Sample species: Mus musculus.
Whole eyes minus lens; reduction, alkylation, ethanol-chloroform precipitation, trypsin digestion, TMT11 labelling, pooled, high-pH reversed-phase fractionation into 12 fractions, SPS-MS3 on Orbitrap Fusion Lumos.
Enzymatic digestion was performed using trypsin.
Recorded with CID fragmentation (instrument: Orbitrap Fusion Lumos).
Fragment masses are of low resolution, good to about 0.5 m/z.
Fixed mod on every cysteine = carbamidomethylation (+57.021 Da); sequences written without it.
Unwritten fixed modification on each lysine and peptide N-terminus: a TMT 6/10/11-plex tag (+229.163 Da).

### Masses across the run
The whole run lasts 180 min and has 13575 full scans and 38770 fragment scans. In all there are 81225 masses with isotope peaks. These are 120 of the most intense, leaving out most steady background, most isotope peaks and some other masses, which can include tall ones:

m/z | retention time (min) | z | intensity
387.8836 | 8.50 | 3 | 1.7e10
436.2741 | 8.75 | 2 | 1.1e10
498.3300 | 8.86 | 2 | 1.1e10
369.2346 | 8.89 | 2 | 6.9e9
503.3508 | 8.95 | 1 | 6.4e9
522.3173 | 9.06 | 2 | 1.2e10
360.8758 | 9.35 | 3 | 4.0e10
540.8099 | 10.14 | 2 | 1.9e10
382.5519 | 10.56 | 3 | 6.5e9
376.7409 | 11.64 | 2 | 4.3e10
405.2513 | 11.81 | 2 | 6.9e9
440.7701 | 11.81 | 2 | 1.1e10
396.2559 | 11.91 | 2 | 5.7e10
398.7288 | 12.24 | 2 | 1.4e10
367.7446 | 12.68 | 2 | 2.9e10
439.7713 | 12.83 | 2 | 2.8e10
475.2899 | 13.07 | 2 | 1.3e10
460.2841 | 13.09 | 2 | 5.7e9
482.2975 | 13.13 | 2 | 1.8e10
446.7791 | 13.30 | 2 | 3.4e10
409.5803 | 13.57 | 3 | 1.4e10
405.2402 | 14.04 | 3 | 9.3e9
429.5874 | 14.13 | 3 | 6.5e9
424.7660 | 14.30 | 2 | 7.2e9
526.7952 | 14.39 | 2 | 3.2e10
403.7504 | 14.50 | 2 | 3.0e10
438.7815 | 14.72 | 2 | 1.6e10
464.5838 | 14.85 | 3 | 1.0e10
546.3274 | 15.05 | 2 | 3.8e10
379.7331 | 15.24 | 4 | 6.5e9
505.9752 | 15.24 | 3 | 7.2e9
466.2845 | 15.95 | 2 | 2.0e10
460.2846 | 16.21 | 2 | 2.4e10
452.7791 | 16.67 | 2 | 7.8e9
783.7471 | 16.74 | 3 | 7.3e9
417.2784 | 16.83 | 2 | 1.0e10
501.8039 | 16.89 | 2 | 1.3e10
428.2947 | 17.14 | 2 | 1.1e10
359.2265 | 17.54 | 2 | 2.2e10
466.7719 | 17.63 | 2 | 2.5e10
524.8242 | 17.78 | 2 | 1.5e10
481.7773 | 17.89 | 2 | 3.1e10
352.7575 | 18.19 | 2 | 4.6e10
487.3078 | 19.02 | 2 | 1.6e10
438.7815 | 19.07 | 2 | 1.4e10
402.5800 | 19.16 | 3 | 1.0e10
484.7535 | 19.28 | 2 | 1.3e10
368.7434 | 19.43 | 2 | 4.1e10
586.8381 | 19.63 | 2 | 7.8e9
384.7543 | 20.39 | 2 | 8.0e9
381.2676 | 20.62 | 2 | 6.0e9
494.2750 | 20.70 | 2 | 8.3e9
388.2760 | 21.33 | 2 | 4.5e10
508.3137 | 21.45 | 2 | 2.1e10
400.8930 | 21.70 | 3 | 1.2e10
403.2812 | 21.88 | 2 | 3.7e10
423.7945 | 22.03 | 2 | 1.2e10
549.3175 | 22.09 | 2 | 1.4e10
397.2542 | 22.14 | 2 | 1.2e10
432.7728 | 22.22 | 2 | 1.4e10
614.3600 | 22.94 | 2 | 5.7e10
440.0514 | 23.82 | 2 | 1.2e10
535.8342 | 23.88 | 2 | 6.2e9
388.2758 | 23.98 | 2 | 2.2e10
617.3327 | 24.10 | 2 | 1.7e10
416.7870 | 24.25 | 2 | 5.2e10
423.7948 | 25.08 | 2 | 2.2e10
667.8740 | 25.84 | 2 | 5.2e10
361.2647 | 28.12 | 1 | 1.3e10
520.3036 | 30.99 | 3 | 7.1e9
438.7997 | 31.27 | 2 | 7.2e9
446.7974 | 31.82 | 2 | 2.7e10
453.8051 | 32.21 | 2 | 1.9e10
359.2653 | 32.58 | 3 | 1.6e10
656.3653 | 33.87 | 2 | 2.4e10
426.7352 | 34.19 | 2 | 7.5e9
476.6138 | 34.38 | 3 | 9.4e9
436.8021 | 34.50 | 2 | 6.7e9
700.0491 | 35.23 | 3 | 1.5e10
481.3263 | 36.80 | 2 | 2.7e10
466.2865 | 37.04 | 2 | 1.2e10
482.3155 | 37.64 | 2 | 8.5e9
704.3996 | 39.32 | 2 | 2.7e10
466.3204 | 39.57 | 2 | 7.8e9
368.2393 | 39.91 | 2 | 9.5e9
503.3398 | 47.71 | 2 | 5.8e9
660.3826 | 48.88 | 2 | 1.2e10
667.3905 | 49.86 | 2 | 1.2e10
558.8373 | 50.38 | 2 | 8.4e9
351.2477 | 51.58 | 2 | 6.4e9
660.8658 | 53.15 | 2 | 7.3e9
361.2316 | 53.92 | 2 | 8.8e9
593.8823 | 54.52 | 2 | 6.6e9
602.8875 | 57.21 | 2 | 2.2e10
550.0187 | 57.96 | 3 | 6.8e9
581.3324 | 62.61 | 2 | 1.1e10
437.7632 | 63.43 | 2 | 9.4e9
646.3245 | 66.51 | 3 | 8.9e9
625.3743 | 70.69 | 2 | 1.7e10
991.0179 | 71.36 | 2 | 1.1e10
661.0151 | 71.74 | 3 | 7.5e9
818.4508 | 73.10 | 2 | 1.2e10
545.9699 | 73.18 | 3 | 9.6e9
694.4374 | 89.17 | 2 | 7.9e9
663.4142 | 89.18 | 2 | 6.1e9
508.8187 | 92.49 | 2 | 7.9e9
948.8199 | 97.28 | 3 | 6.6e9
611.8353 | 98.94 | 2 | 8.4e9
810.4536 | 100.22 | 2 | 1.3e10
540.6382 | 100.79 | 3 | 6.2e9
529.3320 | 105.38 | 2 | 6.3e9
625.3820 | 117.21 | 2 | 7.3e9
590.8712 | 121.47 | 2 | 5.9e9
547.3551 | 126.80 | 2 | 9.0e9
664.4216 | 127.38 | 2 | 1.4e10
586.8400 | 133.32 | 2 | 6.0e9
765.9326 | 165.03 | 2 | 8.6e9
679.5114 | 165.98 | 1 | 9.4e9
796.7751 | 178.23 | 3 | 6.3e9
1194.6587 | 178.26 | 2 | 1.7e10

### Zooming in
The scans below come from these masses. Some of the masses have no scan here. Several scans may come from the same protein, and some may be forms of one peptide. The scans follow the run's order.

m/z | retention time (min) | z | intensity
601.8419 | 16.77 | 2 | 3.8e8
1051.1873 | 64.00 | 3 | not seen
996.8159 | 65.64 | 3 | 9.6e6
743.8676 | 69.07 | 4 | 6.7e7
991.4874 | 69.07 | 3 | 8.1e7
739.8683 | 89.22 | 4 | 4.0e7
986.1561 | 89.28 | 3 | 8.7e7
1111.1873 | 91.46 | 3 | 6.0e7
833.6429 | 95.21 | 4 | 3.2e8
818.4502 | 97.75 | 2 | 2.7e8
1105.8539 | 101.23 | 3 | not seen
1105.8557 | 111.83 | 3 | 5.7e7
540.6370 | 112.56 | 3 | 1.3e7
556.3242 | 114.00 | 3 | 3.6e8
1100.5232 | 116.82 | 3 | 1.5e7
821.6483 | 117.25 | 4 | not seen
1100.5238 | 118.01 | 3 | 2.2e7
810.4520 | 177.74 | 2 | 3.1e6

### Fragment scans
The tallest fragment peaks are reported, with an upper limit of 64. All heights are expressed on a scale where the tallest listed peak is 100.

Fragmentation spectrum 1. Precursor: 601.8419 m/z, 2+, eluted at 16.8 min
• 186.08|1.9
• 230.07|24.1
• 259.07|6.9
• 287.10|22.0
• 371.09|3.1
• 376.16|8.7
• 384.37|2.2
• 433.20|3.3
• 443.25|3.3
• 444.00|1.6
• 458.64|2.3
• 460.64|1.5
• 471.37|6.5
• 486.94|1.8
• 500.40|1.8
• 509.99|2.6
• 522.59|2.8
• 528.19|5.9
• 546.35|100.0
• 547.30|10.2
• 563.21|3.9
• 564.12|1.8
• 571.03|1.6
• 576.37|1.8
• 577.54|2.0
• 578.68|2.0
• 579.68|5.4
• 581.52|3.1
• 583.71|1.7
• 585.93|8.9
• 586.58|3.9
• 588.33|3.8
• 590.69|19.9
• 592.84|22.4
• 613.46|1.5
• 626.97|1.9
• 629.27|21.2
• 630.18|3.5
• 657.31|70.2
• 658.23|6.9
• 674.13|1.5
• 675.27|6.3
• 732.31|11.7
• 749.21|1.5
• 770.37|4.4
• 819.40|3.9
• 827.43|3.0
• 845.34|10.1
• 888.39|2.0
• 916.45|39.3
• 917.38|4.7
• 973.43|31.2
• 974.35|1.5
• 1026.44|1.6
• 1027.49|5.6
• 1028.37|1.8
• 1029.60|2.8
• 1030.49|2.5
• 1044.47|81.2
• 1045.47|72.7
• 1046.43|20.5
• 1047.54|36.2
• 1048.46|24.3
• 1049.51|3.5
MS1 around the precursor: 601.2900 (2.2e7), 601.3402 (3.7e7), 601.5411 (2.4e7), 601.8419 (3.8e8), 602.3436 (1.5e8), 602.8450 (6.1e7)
Peaks accounted for: y3 (546.35), b5 (657.31), y7 (916.45), p-H2O²⁺ (592.84), b1 (287.10), a5 (629.27), y5 (732.31), y3 13C (547.30), y1 (376.16), a1 (259.07), y4 (675.27), b4 (528.19), y7 13C (917.38), b6 (770.37), y6 (819.40), y2 (433.20), a3 (443.25), b7 (827.43), y7²⁺ (458.64)
Suggested sequence: GPSGEP[+15.9949]GK, strong
Source protein: Collagen alpha-1(I) chain (Col1a1, P11087) (or a close relative)

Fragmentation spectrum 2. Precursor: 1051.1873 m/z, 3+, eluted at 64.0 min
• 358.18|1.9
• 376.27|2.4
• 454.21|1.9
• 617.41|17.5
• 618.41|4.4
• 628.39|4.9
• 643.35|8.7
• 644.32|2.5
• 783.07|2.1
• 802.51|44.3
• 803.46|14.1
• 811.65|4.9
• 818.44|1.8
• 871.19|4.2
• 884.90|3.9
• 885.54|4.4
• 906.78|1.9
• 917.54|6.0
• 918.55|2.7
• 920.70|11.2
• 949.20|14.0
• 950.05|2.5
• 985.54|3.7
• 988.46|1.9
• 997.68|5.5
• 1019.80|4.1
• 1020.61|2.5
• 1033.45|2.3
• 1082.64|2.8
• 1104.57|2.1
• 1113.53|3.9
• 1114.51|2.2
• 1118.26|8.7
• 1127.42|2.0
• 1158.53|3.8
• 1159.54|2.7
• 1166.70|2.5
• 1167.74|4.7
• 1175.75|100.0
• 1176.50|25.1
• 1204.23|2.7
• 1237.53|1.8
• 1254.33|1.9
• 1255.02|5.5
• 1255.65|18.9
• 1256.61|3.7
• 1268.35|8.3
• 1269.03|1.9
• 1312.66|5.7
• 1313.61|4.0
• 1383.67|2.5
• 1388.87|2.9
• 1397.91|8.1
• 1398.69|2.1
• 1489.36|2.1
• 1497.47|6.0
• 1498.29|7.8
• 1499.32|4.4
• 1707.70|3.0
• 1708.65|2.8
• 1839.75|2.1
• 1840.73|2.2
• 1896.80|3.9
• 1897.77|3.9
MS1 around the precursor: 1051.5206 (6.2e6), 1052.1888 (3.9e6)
Peaks accounted for: b24²⁺ (1175.75), y6 (802.51), y11 (1255.65), y4 (617.41), y6 13C (803.46), b19²⁺ (949.20), b18²⁺ (920.70), b23²⁺ (1118.26), b5 (643.35), b26²⁺ (1268.35), y28²⁺ (1397.91), y7 (917.54), y25²⁺ (1255.02), b20²⁺ (997.68), b16²⁺ (811.65), y11²⁺ (628.39), y4 13C (618.41), b10 (1113.53), b17²⁺ (884.90), b19 (1896.80), b19 13C (1897.77), y10 (1158.53), y11 13C (1256.61), b8 (985.54), b22²⁺ (1082.64), b25²⁺ (1204.23), y7 13C (918.55), y10 13C (1159.54), y13 (1383.67), b24-H2O²⁺ (1166.70), b5 13C (644.32), y1 (376.27), b10 13C (1114.51), b15²⁺ (783.07), y8 (988.46)
Suggested sequence: GAP[+15.9949]GDRGEAGP[+15.9949]P[+15.9949]GPAGFAGPP[+15.9949]GADGQP[+15.9949]GAK, weak / GAP[+15.9949]GDRGEAGPP[+15.9949]GP[+15.9949]AGFAGPP[+15.9949]GADGQP[+15.9949]GAK, very weak
The site of the modification is ambiguous.
Source protein: Collagen alpha-1(I) chain (Col1a1, P11087), if the peptide is right

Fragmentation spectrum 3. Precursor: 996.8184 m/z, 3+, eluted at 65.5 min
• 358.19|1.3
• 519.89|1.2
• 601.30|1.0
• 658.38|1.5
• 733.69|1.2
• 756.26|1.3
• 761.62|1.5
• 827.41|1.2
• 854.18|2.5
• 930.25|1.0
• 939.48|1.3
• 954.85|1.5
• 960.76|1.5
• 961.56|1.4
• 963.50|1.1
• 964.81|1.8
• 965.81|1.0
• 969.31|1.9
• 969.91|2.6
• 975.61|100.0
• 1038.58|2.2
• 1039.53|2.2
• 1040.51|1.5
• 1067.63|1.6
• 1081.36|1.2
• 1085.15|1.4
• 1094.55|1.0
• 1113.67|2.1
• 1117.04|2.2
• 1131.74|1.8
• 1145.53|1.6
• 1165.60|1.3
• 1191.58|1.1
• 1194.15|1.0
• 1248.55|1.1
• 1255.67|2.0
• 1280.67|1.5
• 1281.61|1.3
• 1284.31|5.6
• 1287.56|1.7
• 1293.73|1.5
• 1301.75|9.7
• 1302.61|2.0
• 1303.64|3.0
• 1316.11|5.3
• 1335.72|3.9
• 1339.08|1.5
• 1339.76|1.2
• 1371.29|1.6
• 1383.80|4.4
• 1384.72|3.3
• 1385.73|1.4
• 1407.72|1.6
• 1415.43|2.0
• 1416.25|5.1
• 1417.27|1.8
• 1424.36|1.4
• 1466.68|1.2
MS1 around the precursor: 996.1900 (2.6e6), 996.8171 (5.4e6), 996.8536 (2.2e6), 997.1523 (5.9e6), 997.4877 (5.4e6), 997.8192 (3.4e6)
Peaks accounted for: y29²⁺ (1316.11), b27²⁺ (1335.72), b22²⁺ (1117.04)
Suggested sequence: QGPSGSSGERGPP[+15.9949]GPM[+15.9949]GPPGLAGPPGESGR, very weak / QGP[+15.9949]SGSSGERGPP[+15.9949]GPMGPPGLAGPPGESGR, very weak / QGPSGSSGERGP[+15.9949]P[+15.9949]GPMGPPGLAGPPGESGR, very weak / QGPSGSSGERGPP[+15.9949]GP[+15.9949]MGPPGLAGPPGESGR, very weak
The site of the modification is ambiguous.
Source protein: Collagen alpha-1(I) chain (Col1a1, P11087), if the peptide is right

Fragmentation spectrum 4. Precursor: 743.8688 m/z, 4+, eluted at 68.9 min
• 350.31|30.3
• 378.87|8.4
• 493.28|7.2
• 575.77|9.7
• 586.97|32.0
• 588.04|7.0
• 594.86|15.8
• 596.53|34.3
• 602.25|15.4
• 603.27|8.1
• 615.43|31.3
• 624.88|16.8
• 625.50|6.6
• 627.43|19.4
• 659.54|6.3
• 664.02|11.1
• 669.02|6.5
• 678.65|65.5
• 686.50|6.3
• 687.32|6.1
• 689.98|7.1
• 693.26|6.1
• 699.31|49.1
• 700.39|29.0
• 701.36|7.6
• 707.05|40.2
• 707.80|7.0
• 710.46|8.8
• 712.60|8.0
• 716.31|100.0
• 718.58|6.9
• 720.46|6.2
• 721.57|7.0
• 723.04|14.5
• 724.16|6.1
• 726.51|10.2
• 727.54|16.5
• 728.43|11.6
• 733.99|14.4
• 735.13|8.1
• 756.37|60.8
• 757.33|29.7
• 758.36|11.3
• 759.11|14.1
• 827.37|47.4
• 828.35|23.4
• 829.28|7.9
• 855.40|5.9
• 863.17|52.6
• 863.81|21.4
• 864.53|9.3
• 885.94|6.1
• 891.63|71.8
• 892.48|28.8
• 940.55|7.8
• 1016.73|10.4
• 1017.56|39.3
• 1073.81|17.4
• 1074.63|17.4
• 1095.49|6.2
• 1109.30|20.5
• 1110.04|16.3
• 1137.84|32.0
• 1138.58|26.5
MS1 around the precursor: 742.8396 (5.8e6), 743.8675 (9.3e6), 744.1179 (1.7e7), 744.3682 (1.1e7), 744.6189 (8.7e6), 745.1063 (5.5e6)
Peaks accounted for: b17²⁺ (891.63), y8 (756.37), b16²⁺ (863.17), y7 (699.31), y9 (827.37), y13²⁺ (596.53), b23²⁺ (1137.84), b10²⁺ (586.97), b11²⁺ (615.43), y7²⁺ (350.31), y8 13C (757.33), y7 13C (700.39), y9 13C (828.35), b22²⁺ (1109.30), b21²⁺ (1073.81), y14²⁺ (624.88), y6 (602.25), b12²⁺ (664.02), y8²⁺ (378.87), y6 13C (603.27), b13²⁺ (712.60), y10 (940.55)
Suggested sequence: QGPSGSSGERGPPGPM[+15.9949]GPPGLAGPPGESGR, strong
Source protein: Collagen alpha-1(I) chain (Col1a1, P11087)

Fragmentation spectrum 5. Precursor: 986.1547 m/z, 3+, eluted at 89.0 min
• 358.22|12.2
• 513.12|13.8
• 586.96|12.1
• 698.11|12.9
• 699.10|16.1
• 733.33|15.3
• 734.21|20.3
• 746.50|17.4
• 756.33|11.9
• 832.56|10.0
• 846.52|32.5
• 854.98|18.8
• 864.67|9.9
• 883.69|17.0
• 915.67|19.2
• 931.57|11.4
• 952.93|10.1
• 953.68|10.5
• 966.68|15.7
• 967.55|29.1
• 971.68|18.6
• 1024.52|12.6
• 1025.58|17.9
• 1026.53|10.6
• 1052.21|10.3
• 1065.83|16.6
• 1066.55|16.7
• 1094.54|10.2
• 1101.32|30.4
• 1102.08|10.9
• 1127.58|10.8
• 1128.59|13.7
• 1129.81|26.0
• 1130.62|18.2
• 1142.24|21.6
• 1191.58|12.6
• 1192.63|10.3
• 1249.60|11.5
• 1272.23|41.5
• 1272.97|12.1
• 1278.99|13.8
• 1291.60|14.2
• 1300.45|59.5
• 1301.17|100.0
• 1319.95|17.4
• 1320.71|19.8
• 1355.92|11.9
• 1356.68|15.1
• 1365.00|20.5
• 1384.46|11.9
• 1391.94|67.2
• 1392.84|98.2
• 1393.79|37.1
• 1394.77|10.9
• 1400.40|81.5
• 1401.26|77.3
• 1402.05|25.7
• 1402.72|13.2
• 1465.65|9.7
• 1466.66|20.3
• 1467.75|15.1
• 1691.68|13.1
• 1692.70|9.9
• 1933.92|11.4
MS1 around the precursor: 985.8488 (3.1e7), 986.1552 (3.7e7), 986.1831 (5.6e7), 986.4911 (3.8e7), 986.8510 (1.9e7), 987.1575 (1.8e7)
Compared with scan 4, the neutral mass is about 16.00 Da lighter. Recurring here: scan 4's b10²⁺, y7 and y8. Shifted by that mass, divided by the ion's charge: scan 4's b16²⁺ to 854.98, b17²⁺ to 883.69, b21²⁺ to 1065.83, b22²⁺ to 1101.32, b23²⁺ to 1129.81.
Peaks accounted for: b29²⁺ (1391.94), y29²⁺ (1300.45), b22²⁺ (1101.32), b23²⁺ (1129.81), y25-H2O²⁺ (1142.24), b16²⁺ (854.98), b27²⁺ (1319.95), b17²⁺ (883.69), b21²⁺ (1065.83), y7 (699.10), y13 (1191.58), b1 (358.22), b10²⁺ (586.96), y8 (756.33), y13 13C (1192.63), y12 (1094.54), y19²⁺ (864.67)
Suggested sequence: QGPSGSSGERGPPGPMGPPGLAGPPGESGR, strong
Source protein: Collagen alpha-1(I) chain (Col1a1, P11087)

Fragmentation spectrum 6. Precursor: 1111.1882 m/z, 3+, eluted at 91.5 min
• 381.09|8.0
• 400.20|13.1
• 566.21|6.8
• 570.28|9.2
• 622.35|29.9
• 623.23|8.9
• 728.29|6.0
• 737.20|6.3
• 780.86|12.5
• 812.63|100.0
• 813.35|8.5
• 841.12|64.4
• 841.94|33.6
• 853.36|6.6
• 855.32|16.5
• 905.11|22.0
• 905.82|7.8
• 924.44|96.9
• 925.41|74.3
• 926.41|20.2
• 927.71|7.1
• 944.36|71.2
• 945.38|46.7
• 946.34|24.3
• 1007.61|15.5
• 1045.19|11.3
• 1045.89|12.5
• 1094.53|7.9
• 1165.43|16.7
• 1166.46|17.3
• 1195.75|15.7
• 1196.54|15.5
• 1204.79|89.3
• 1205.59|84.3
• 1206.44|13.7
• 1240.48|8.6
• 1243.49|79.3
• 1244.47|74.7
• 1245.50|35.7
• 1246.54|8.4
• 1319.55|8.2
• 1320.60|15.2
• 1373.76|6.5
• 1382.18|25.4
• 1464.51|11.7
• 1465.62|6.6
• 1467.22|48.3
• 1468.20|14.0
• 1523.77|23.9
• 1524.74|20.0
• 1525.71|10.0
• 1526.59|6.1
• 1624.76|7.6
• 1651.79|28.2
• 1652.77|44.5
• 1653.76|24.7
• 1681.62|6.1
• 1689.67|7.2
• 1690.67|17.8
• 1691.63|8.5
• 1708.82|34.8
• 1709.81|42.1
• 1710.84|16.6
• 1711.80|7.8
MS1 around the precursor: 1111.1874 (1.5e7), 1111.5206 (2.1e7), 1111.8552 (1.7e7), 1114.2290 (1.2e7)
Peaks accounted for: y17²⁺ (812.63), b8 (924.44), y25²⁺ (1204.79), y13 (1243.49), y13 13C (1244.47), y10 (944.36), y18²⁺ (841.12), y10 13C (945.38), b16 13C (1709.81), b16 (1708.82), y13²⁺ (622.35), b15 (1651.79), b14 (1523.77), y19²⁺ (905.11), b14 13C (1524.74), b16²⁺ (855.32), b2 (400.20), b20²⁺ (1045.19), b4 (570.28), y26²⁺ (1240.48), y9-H2O (813.35), b12 (1319.55), b10 (1094.53), y12²⁺ (566.21), b7 (853.36)
Suggested sequence: GLP[+15.9949]GP[+15.9949]P[+15.9949]GAP[+15.9949]GPQGFQGPPGEP[+15.9949]GEP[+15.9949]GGSGPM[+15.9949]GPR, very weak / GLP[+15.9949]GP[+15.9949]P[+15.9949]GAP[+15.9949]GPQGFQGPPGEP[+15.9949]GEP[+15.9949]GGSGP[+15.9949]MGPR, very weak / GLP[+15.9949]GP[+15.9949]P[+15.9949]GAP[+15.9949]GPQGFQGPPGEP[+15.9949]GEP[+15.9949]GGSGPMGP[+15.9949]R, very weak
The site of the modification is ambiguous.
Source protein: Collagen alpha-1(I) chain (Col1a1, P11087), if the peptide is right

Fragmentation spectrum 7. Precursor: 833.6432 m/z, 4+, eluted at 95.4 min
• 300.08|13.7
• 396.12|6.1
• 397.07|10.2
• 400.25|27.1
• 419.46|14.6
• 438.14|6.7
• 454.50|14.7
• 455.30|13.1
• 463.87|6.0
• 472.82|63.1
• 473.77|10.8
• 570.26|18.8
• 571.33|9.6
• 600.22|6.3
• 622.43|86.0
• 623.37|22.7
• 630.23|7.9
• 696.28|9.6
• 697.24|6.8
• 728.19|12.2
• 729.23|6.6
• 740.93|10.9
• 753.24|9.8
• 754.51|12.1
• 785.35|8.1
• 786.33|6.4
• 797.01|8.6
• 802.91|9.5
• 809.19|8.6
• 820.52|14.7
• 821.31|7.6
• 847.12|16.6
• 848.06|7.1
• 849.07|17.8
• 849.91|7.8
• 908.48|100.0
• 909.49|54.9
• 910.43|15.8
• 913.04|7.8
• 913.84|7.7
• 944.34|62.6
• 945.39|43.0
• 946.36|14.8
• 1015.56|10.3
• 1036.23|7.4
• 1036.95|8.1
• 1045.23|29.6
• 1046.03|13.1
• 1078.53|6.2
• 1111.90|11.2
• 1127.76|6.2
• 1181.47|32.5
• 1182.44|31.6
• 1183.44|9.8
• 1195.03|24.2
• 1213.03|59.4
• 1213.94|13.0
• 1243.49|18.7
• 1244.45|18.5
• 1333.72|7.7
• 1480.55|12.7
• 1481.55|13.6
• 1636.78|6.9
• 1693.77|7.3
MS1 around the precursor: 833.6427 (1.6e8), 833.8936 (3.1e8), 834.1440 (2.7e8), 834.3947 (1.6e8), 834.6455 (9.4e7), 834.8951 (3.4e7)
Peaks accounted for: no assignments
Suggested sequence: unknown

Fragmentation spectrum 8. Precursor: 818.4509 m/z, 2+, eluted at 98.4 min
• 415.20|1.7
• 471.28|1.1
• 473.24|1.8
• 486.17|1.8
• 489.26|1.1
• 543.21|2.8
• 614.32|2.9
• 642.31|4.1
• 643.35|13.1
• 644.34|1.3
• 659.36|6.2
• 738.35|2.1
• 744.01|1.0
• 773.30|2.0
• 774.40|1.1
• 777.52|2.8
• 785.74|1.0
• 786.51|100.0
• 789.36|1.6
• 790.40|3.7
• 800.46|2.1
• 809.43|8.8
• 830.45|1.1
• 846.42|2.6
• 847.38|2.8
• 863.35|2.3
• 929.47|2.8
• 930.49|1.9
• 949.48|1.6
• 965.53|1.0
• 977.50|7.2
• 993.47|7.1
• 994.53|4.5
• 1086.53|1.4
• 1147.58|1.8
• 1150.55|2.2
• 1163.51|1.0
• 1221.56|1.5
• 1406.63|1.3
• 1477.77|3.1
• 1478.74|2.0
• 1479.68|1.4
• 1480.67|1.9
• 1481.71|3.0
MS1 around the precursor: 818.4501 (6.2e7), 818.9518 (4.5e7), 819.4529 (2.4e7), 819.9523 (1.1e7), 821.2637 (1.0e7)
Peaks accounted for: y4 (643.35), p-H2O²⁺ (809.43), y7-NH3 (977.50), b8 (993.47), b5 (642.31), y5 (790.40), a5 (614.32), y6 (847.38), b4 (543.21), b7 (846.42), y9 (1150.55), y5-NH3 (773.30), y2 (473.24), b2 (415.20), b6 (789.36), y4 13C (644.34), y5-NH3 13C (774.40), b10 (1163.51)
Suggested sequence: GQAGVM[+15.9949]GFP[+15.9949]GPK, weak / GQAGVM[+15.9949]GFPGP[+15.9949]K, very weak
The site of the modification is ambiguous.
Source protein: Collagen alpha-1(I) chain (Col1a1, P11087), if the peptide is right

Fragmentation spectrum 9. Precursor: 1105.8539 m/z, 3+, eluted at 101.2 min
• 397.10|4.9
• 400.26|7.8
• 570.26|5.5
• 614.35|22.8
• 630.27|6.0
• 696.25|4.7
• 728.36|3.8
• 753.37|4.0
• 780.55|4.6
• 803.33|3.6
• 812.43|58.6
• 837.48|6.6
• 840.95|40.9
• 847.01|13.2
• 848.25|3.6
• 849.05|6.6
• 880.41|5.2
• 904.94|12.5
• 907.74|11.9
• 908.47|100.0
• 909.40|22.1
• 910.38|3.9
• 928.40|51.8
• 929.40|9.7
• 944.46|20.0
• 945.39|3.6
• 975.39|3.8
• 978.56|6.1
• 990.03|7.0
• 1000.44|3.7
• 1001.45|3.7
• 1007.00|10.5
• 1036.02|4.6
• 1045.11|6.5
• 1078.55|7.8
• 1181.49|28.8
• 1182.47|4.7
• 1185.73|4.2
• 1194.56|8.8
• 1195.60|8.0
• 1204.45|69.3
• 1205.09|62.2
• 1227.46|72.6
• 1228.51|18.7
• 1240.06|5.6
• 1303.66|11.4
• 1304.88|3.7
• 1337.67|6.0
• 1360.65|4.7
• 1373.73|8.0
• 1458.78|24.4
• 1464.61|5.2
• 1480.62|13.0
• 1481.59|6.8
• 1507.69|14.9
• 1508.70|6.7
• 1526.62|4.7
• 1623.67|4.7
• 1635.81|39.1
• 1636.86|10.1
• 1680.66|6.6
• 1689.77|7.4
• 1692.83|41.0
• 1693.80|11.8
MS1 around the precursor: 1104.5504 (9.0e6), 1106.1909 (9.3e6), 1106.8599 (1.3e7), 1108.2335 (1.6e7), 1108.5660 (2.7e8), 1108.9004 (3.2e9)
Peaks accounted for: b8 (908.47), y13 (1227.46), y25²⁺ (1204.45), y17²⁺ (812.43), y10 (928.40), b16 (1692.83), y18²⁺ (840.95), b15 (1635.81), y31²⁺ (1458.78), y6 (614.35), b8 13C (909.40), y13 13C (1228.51), b14 (1507.69), b16²⁺ (847.01), y19²⁺ (904.94), b16 13C (1693.80), b12 (1303.66), y21²⁺ (1007.00), b15 13C (1636.86), y10 13C (929.40), b23²⁺ (1194.56), y29²⁺ (1373.73), b10 (1078.55), b2 (400.26), b14 13C (1508.70), y18 (1680.66), b7 (837.48), b20²⁺ (1045.11), y20²⁺ (978.56), y26²⁺ (1240.06), b4 (570.26), y16 (1526.62), y17 (1623.67), b13 (1360.65), b6 (780.55), b20-H2O²⁺ (1036.02), b23-H2O²⁺ (1185.73), y17-H2O²⁺ (803.33)
Suggested sequence: GLP[+15.9949]GP[+15.9949]PGAP[+15.9949]GPQGFQGPP[+15.9949]GEP[+15.9949]GEP[+15.9949]GGSGPMGPR, very weak / GLP[+15.9949]GP[+15.9949]PGAP[+15.9949]GPQGFQGPP[+15.9949]GEP[+15.9949]GEPGGSGP[+15.9949]MGPR, very weak
The site of the modification is ambiguous.
Source protein: Collagen alpha-1(I) chain (Col1a1, P11087), if the peptide is right

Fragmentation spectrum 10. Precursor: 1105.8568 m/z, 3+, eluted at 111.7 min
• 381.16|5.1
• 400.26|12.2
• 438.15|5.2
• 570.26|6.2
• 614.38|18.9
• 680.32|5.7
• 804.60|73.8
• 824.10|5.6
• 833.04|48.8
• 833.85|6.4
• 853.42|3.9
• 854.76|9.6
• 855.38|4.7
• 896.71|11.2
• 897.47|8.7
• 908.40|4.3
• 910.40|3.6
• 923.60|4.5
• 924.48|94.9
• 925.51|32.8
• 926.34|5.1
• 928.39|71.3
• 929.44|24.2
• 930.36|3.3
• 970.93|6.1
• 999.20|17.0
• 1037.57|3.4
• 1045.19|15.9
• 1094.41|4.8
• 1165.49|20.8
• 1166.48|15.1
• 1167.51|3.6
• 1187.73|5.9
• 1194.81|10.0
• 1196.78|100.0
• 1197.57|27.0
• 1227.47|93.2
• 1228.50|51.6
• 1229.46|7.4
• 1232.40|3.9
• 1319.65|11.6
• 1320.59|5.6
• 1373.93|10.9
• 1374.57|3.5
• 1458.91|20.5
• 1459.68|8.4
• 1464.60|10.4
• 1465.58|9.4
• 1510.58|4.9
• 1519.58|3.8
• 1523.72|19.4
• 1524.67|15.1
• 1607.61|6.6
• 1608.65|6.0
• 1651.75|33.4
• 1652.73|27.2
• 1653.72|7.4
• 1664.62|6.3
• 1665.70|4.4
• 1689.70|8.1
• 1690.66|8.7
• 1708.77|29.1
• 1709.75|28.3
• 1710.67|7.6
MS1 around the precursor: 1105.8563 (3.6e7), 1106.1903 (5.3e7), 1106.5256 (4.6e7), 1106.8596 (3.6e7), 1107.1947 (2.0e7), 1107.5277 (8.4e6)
Peaks accounted for: y25²⁺ (1196.78), b8 (924.48), y13 (1227.47), y17²⁺ (804.60), y10 (928.39), y13 13C (1228.50), y18²⁺ (833.04), b15 (1651.75), b8 13C (925.51), b16 (1708.77), b16 13C (1709.75), b15 13C (1652.73), y10 13C (929.44), y31²⁺ (1458.91), b14 (1523.72), y6 or y13²⁺ (614.38), y21²⁺ (999.20), b20²⁺ (1045.19), b14 13C (1524.67), b2 (400.26), b12 (1319.65), y19²⁺ (896.71), y29²⁺ (1373.93), b23²⁺ (1194.81), b16²⁺ (854.76), y17 (1607.61), y18 (1664.62), b4 (570.26), y17 13C (1608.65), b12 13C (1320.59), y16 (1510.58), b10 (1094.41), y18 13C (1665.70), b7 (853.42), y10-H2O (910.40), b9 (1037.57)
Suggested sequence: GLP[+15.9949]GP[+15.9949]P[+15.9949]GAP[+15.9949]GPQGFQGPPGEP[+15.9949]GEP[+15.9949]GGSGPMGPR, very weak
Source protein: Collagen alpha-1(I) chain (Col1a1, P11087), if the peptide is right

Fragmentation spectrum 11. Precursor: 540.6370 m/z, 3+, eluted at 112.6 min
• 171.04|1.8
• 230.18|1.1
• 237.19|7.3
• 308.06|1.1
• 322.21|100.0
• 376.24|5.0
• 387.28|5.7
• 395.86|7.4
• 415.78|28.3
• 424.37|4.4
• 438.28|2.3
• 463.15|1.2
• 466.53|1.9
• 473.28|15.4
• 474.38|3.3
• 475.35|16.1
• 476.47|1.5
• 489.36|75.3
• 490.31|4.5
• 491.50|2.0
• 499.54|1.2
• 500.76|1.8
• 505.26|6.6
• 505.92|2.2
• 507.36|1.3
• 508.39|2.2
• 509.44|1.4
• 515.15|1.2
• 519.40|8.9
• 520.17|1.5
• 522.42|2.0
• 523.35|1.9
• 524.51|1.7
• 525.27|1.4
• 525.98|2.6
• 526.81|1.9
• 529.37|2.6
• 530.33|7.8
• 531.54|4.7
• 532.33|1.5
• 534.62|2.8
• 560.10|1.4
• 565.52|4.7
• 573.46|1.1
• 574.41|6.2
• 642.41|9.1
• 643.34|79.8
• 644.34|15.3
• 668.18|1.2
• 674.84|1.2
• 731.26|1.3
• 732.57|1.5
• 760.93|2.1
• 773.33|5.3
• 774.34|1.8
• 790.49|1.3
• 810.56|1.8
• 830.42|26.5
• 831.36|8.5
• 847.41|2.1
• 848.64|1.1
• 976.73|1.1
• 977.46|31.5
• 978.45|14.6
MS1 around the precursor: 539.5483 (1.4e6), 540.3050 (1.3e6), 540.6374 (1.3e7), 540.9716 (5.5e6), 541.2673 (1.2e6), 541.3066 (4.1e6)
Peaks accounted for: y4²⁺ (322.21), y4 (643.34), b8²⁺ (489.36), b8 (977.46), b7²⁺ (415.78), b7 (830.42), y2 (473.28), y4 13C (644.34), b5 (642.41), b7 13C (831.36), y3 (530.33), y5²⁺ (395.86), y2²⁺ (237.19), b10²⁺ (574.41), b6 (773.33), y1 (376.24), y6²⁺ (424.37), y2 13C (474.38), p-H2O³⁺ (534.62), y6 (847.41), b6 13C (774.34)
Suggested sequence: GQAGVMGFP[+15.9949]GPK, moderate
Source protein: Collagen alpha-1(I) chain (Col1a1, P11087), if the peptide is right

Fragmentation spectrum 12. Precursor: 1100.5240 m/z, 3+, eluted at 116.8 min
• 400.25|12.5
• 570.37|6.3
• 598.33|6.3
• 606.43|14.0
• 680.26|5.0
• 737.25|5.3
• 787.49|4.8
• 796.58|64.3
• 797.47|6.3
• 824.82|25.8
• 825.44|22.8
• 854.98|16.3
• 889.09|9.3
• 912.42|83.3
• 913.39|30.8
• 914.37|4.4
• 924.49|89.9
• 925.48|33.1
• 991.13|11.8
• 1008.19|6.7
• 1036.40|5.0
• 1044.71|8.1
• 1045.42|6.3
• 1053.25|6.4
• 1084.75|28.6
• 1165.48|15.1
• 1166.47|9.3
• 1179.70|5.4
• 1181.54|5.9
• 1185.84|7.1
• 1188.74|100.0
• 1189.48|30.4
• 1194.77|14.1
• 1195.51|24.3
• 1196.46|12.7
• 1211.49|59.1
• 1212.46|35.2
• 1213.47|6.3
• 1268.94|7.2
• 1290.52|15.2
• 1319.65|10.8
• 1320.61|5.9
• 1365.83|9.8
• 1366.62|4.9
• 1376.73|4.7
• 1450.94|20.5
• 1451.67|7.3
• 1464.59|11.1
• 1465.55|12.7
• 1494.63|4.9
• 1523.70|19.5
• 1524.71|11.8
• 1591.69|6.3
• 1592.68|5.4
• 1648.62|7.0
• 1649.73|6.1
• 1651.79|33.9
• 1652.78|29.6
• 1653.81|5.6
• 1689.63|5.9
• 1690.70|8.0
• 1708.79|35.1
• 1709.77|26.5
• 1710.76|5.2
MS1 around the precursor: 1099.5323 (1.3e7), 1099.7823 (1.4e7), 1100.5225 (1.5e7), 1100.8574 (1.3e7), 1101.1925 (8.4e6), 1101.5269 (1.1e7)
Peaks accounted for: y25²⁺ (1188.74), b8 (924.49), y10 (912.42), y17²⁺ (796.58), y13 (1211.49), y13 13C (1212.46), b16 (1708.79), b15 (1651.79), b8 13C (925.48), y10 13C (913.39), b15 13C (1652.78), b16 13C (1709.77), y18²⁺ (824.82), y31²⁺ (1450.94), b14 (1523.70), b16²⁺ (854.98), b23²⁺ (1194.77), y13²⁺ (606.43), b2 (400.25), y21²⁺ (991.13), b14 13C (1524.71), b12 (1319.65), y29²⁺ (1365.83), y19²⁺ (889.09), y18 (1648.62), b4 (570.37), y17 (1591.69), y18 13C (1649.73), b12 13C (1320.61), y17 13C (1592.68), y25-H2O²⁺ (1179.70), y16 (1494.63), y17-H2O²⁺ (787.49), b13 (1376.73)
Suggested sequence: GLP[+15.9949]GP[+15.9949]P[+15.9949]GAP[+15.9949]GPQGFQGPPGEP[+15.9949]GEPGGSGPMGPR, very weak / GLP[+15.9949]GPP[+15.9949]GAP[+15.9949]GP[+15.9949]QGFQGPPGEP[+15.9949]GEPGGSGPMGPR, very weak / GLP[+15.9949]GP[+15.9949]P[+15.9949]GAP[+15.9949]GPQGFQGPP[+15.9949]GEPGEPGGSGPMGPR, very weak
The site of the modification is ambiguous.
Source protein: Collagen alpha-1(I) chain (Col1a1, P11087), if the peptide is right

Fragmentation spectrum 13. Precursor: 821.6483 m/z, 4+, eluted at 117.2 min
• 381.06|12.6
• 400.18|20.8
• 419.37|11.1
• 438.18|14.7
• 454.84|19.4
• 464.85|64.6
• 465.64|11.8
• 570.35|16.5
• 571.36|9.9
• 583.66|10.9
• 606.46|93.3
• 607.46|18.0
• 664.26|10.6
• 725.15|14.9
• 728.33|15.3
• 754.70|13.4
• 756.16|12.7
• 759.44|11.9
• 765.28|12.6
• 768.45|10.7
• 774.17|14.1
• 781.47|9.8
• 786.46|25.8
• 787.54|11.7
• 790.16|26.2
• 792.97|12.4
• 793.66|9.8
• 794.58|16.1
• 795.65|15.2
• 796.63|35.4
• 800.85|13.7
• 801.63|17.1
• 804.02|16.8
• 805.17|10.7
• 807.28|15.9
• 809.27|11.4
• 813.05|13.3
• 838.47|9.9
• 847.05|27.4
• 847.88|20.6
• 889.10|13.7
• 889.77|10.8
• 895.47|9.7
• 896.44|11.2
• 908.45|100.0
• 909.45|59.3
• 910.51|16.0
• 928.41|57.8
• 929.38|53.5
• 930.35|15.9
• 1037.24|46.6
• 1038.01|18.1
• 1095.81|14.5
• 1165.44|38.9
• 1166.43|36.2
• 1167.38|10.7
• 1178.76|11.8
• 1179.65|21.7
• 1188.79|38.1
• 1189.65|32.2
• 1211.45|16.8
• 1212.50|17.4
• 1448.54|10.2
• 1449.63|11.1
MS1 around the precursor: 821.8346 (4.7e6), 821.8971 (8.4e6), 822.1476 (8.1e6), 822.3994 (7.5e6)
Peaks accounted for: b8 (908.45), y13²⁺ (606.46), y10²⁺ (464.85), b8 13C (909.45), y10 (928.41), b20²⁺ (1037.24), y25²⁺ (1188.79), y17²⁺ (796.63), b16²⁺ (847.05), b2 (400.18), y13 (1211.45), b4 (570.35), y8 (774.17), y19²⁺ (889.10), b23²⁺ (1178.76), b17²⁺ (895.47)
Suggested sequence: GLP[+15.9949]GPP[+15.9949]GAP[+15.9949]GPQGFQGPPGEPGEPGGSGPM[+15.9949]GPR, very weak / GLP[+15.9949]GPP[+15.9949]GAP[+15.9949]GPQGFQGPPGEPGEP[+15.9949]GGSGPMGPR, very weak / GLP[+15.9949]GPP[+15.9949]GAP[+15.9949]GPQGFQGPPGEPGEPGGSGP[+15.9949]MGPR, very weak / GLP[+15.9949]GPP[+15.9949]GAP[+15.9949]GPQGFQGPPGEPGEPGGSGPMGP[+15.9949]R, very weak
The site of the modification is ambiguous.
Source protein: Collagen alpha-1(I) chain (Col1a1, P11087), if the peptide is right

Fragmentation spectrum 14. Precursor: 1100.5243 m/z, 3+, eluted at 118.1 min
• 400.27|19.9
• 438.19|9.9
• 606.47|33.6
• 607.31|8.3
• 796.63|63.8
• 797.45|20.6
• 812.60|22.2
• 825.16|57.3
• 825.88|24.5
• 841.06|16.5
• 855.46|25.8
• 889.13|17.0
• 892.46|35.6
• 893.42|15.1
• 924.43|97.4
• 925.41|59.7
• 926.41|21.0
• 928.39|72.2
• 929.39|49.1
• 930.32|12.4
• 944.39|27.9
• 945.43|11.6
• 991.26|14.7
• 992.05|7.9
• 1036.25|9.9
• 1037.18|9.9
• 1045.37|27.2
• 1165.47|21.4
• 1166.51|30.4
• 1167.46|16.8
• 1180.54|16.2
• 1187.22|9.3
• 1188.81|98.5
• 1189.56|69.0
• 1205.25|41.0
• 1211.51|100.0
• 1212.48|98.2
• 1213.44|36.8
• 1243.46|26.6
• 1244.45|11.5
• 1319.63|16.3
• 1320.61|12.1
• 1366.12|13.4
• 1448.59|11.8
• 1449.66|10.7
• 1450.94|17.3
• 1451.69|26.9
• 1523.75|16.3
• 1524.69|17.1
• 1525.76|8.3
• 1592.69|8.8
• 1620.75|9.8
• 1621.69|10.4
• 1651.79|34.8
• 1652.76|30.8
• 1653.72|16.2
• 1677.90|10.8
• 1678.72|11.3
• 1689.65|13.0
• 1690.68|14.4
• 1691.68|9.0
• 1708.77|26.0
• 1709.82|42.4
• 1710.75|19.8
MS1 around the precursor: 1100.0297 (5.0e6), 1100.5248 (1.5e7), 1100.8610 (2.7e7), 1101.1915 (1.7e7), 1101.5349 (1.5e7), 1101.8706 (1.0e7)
Peaks accounted for: y13 (1211.51), y25²⁺ (1188.81), b8 (924.43), y10 (928.39), y17²⁺ (796.63), b8 13C (925.41), y18²⁺ (825.16), y10 13C (929.39), b15 (1651.79), y13²⁺ (606.47), b15 13C (1652.76), b24²⁺ or y27-H2O²⁺ (1243.46), b16 (1708.77), b2 (400.27), y31²⁺ (1450.94), b14 13C (1524.69), y19²⁺ (889.13), b12 (1319.63), b14 (1523.75), y21²⁺ (991.26), b12 13C (1320.61)
Suggested sequence: GLP[+15.9949]GP[+15.9949]P[+15.9949]GAP[+15.9949]GPQGFQGPPGEPGEP[+15.9949]GGSGPMGPR, very weak / GLP[+15.9949]GPP[+15.9949]GAP[+15.9949]GP[+15.9949]QGFQGPPGEPGEP[+15.9949]GGSGPMGPR, very weak
The site of the modification is ambiguous.
Source protein: Collagen alpha-1(I) chain (Col1a1, P11087), if the peptide is right

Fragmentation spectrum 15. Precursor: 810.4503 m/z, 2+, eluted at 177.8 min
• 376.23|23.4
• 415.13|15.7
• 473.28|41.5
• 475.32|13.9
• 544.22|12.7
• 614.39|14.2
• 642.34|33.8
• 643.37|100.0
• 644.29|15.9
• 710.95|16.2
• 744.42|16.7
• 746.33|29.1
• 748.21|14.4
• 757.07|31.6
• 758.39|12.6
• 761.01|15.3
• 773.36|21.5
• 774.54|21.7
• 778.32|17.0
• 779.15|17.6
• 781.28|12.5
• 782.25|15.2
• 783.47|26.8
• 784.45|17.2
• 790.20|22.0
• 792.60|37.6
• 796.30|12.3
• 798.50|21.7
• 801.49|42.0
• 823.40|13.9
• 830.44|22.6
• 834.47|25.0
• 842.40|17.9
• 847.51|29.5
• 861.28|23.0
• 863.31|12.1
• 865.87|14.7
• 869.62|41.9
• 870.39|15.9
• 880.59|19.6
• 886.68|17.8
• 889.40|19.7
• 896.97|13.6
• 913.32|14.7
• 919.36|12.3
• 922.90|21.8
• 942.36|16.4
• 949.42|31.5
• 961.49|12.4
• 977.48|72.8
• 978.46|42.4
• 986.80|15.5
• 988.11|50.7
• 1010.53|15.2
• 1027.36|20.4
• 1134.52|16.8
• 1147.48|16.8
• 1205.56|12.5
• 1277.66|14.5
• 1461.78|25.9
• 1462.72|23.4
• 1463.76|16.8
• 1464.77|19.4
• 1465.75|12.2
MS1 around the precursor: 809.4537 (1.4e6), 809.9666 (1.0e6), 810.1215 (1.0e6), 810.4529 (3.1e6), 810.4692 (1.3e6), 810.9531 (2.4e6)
Peaks accounted for: y4 (643.37), b8 (977.48), y7 (978.46), p-H2O²⁺ (801.49), y2 (473.28), b5 (642.34), y6 (847.51), y1 (376.23), b7 (830.44), b6 (773.36), y9 (1134.52), b10 (1147.48), y4 13C (644.29), b2 (415.13), a5 (614.39), y10 (1205.56), y7-NH3 (961.49)
Suggested sequence: GQAGVMGFP[+15.9949]GPK, moderate
Source protein: Collagen alpha-1(I) chain (Col1a1, P11087), if the peptide is right

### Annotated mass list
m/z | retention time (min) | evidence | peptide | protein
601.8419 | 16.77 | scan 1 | GPSGEP[+15.9949]GK | Col1a1 (or a close relative)
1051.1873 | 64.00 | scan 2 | GAP[+15.9949]GDRGEAGP[+15.9949]P[+15.9949]GPAGFAGPP[+15.9949]GADGQP[+15.9949]GAK (only a guess) | Col1a1, if the peptide is right
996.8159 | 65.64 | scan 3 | QGPSGSSGERGPP[+15.9949]GPM[+15.9949]GPPGLAGPPGESGR (only a guess) | Col1a1, if the peptide is right
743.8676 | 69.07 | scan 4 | QGPSGSSGERGPPGPM[+15.9949]GPPGLAGPPGESGR | Col1a1
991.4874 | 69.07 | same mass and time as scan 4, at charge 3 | QGPSGSSGERGPPGPM[+15.9949]GPPGLAGPPGESGR | Col1a1
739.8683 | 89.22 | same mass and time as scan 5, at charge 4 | QGPSGSSGERGPPGPMGPPGLAGPPGESGR | Col1a1
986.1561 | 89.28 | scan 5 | QGPSGSSGERGPPGPMGPPGLAGPPGESGR | Col1a1
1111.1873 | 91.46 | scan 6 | GLP[+15.9949]GP[+15.9949]P[+15.9949]GAP[+15.9949]GPQGFQGPPGEP[+15.9949]GEP[+15.9949]GGSGPM[+15.9949]GPR (only a guess) | Col1a1, if the peptide is right
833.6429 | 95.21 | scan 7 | unknown | -
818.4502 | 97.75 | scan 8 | GQAGVM[+15.9949]GFP[+15.9949]GPK (uncertain) | Col1a1, if the peptide is right
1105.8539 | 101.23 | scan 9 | GLP[+15.9949]GP[+15.9949]PGAP[+15.9949]GPQGFQGPP[+15.9949]GEP[+15.9949]GEP[+15.9949]GGSGPMGPR (only a guess) | Col1a1, if the peptide is right
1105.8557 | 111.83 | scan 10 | GLP[+15.9949]GP[+15.9949]P[+15.9949]GAP[+15.9949]GPQGFQGPPGEP[+15.9949]GEP[+15.9949]GGSGPMGPR (only a guess) | Col1a1, if the peptide is right
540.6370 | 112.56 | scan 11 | GQAGVMGFP[+15.9949]GPK (uncertain) | Col1a1, if the peptide is right
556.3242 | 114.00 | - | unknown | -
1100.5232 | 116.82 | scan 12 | GLP[+15.9949]GP[+15.9949]P[+15.9949]GAP[+15.9949]GPQGFQGPPGEP[+15.9949]GEPGGSGPMGPR (only a guess) | Col1a1, if the peptide is right
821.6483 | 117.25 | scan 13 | GLP[+15.9949]GPP[+15.9949]GAP[+15.9949]GPQGFQGPPGEPGEPGGSGPM[+15.9949]GPR (only a guess) | Col1a1, if the peptide is right
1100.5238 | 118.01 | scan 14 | GLP[+15.9949]GP[+15.9949]P[+15.9949]GAP[+15.9949]GPQGFQGPPGEPGEP[+15.9949]GGSGPMGPR (only a guess) | Col1a1, if the peptide is right
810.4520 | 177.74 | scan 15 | GQAGVMGFP[+15.9949]GPK (uncertain) | Col1a1, if the peptide is right

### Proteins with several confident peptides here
- Scans 1, 4 and 5: 2 peptides of Collagen alpha-1(I) chain (Col1a1, P11087). These scans cover residues 966-1003 of its 1453 residues. 1 of the peptides could also come from a close relative. Scans 2, 3, 6, 8, 9, 10, 11, 12, 13, 14 and 15 may belong here too.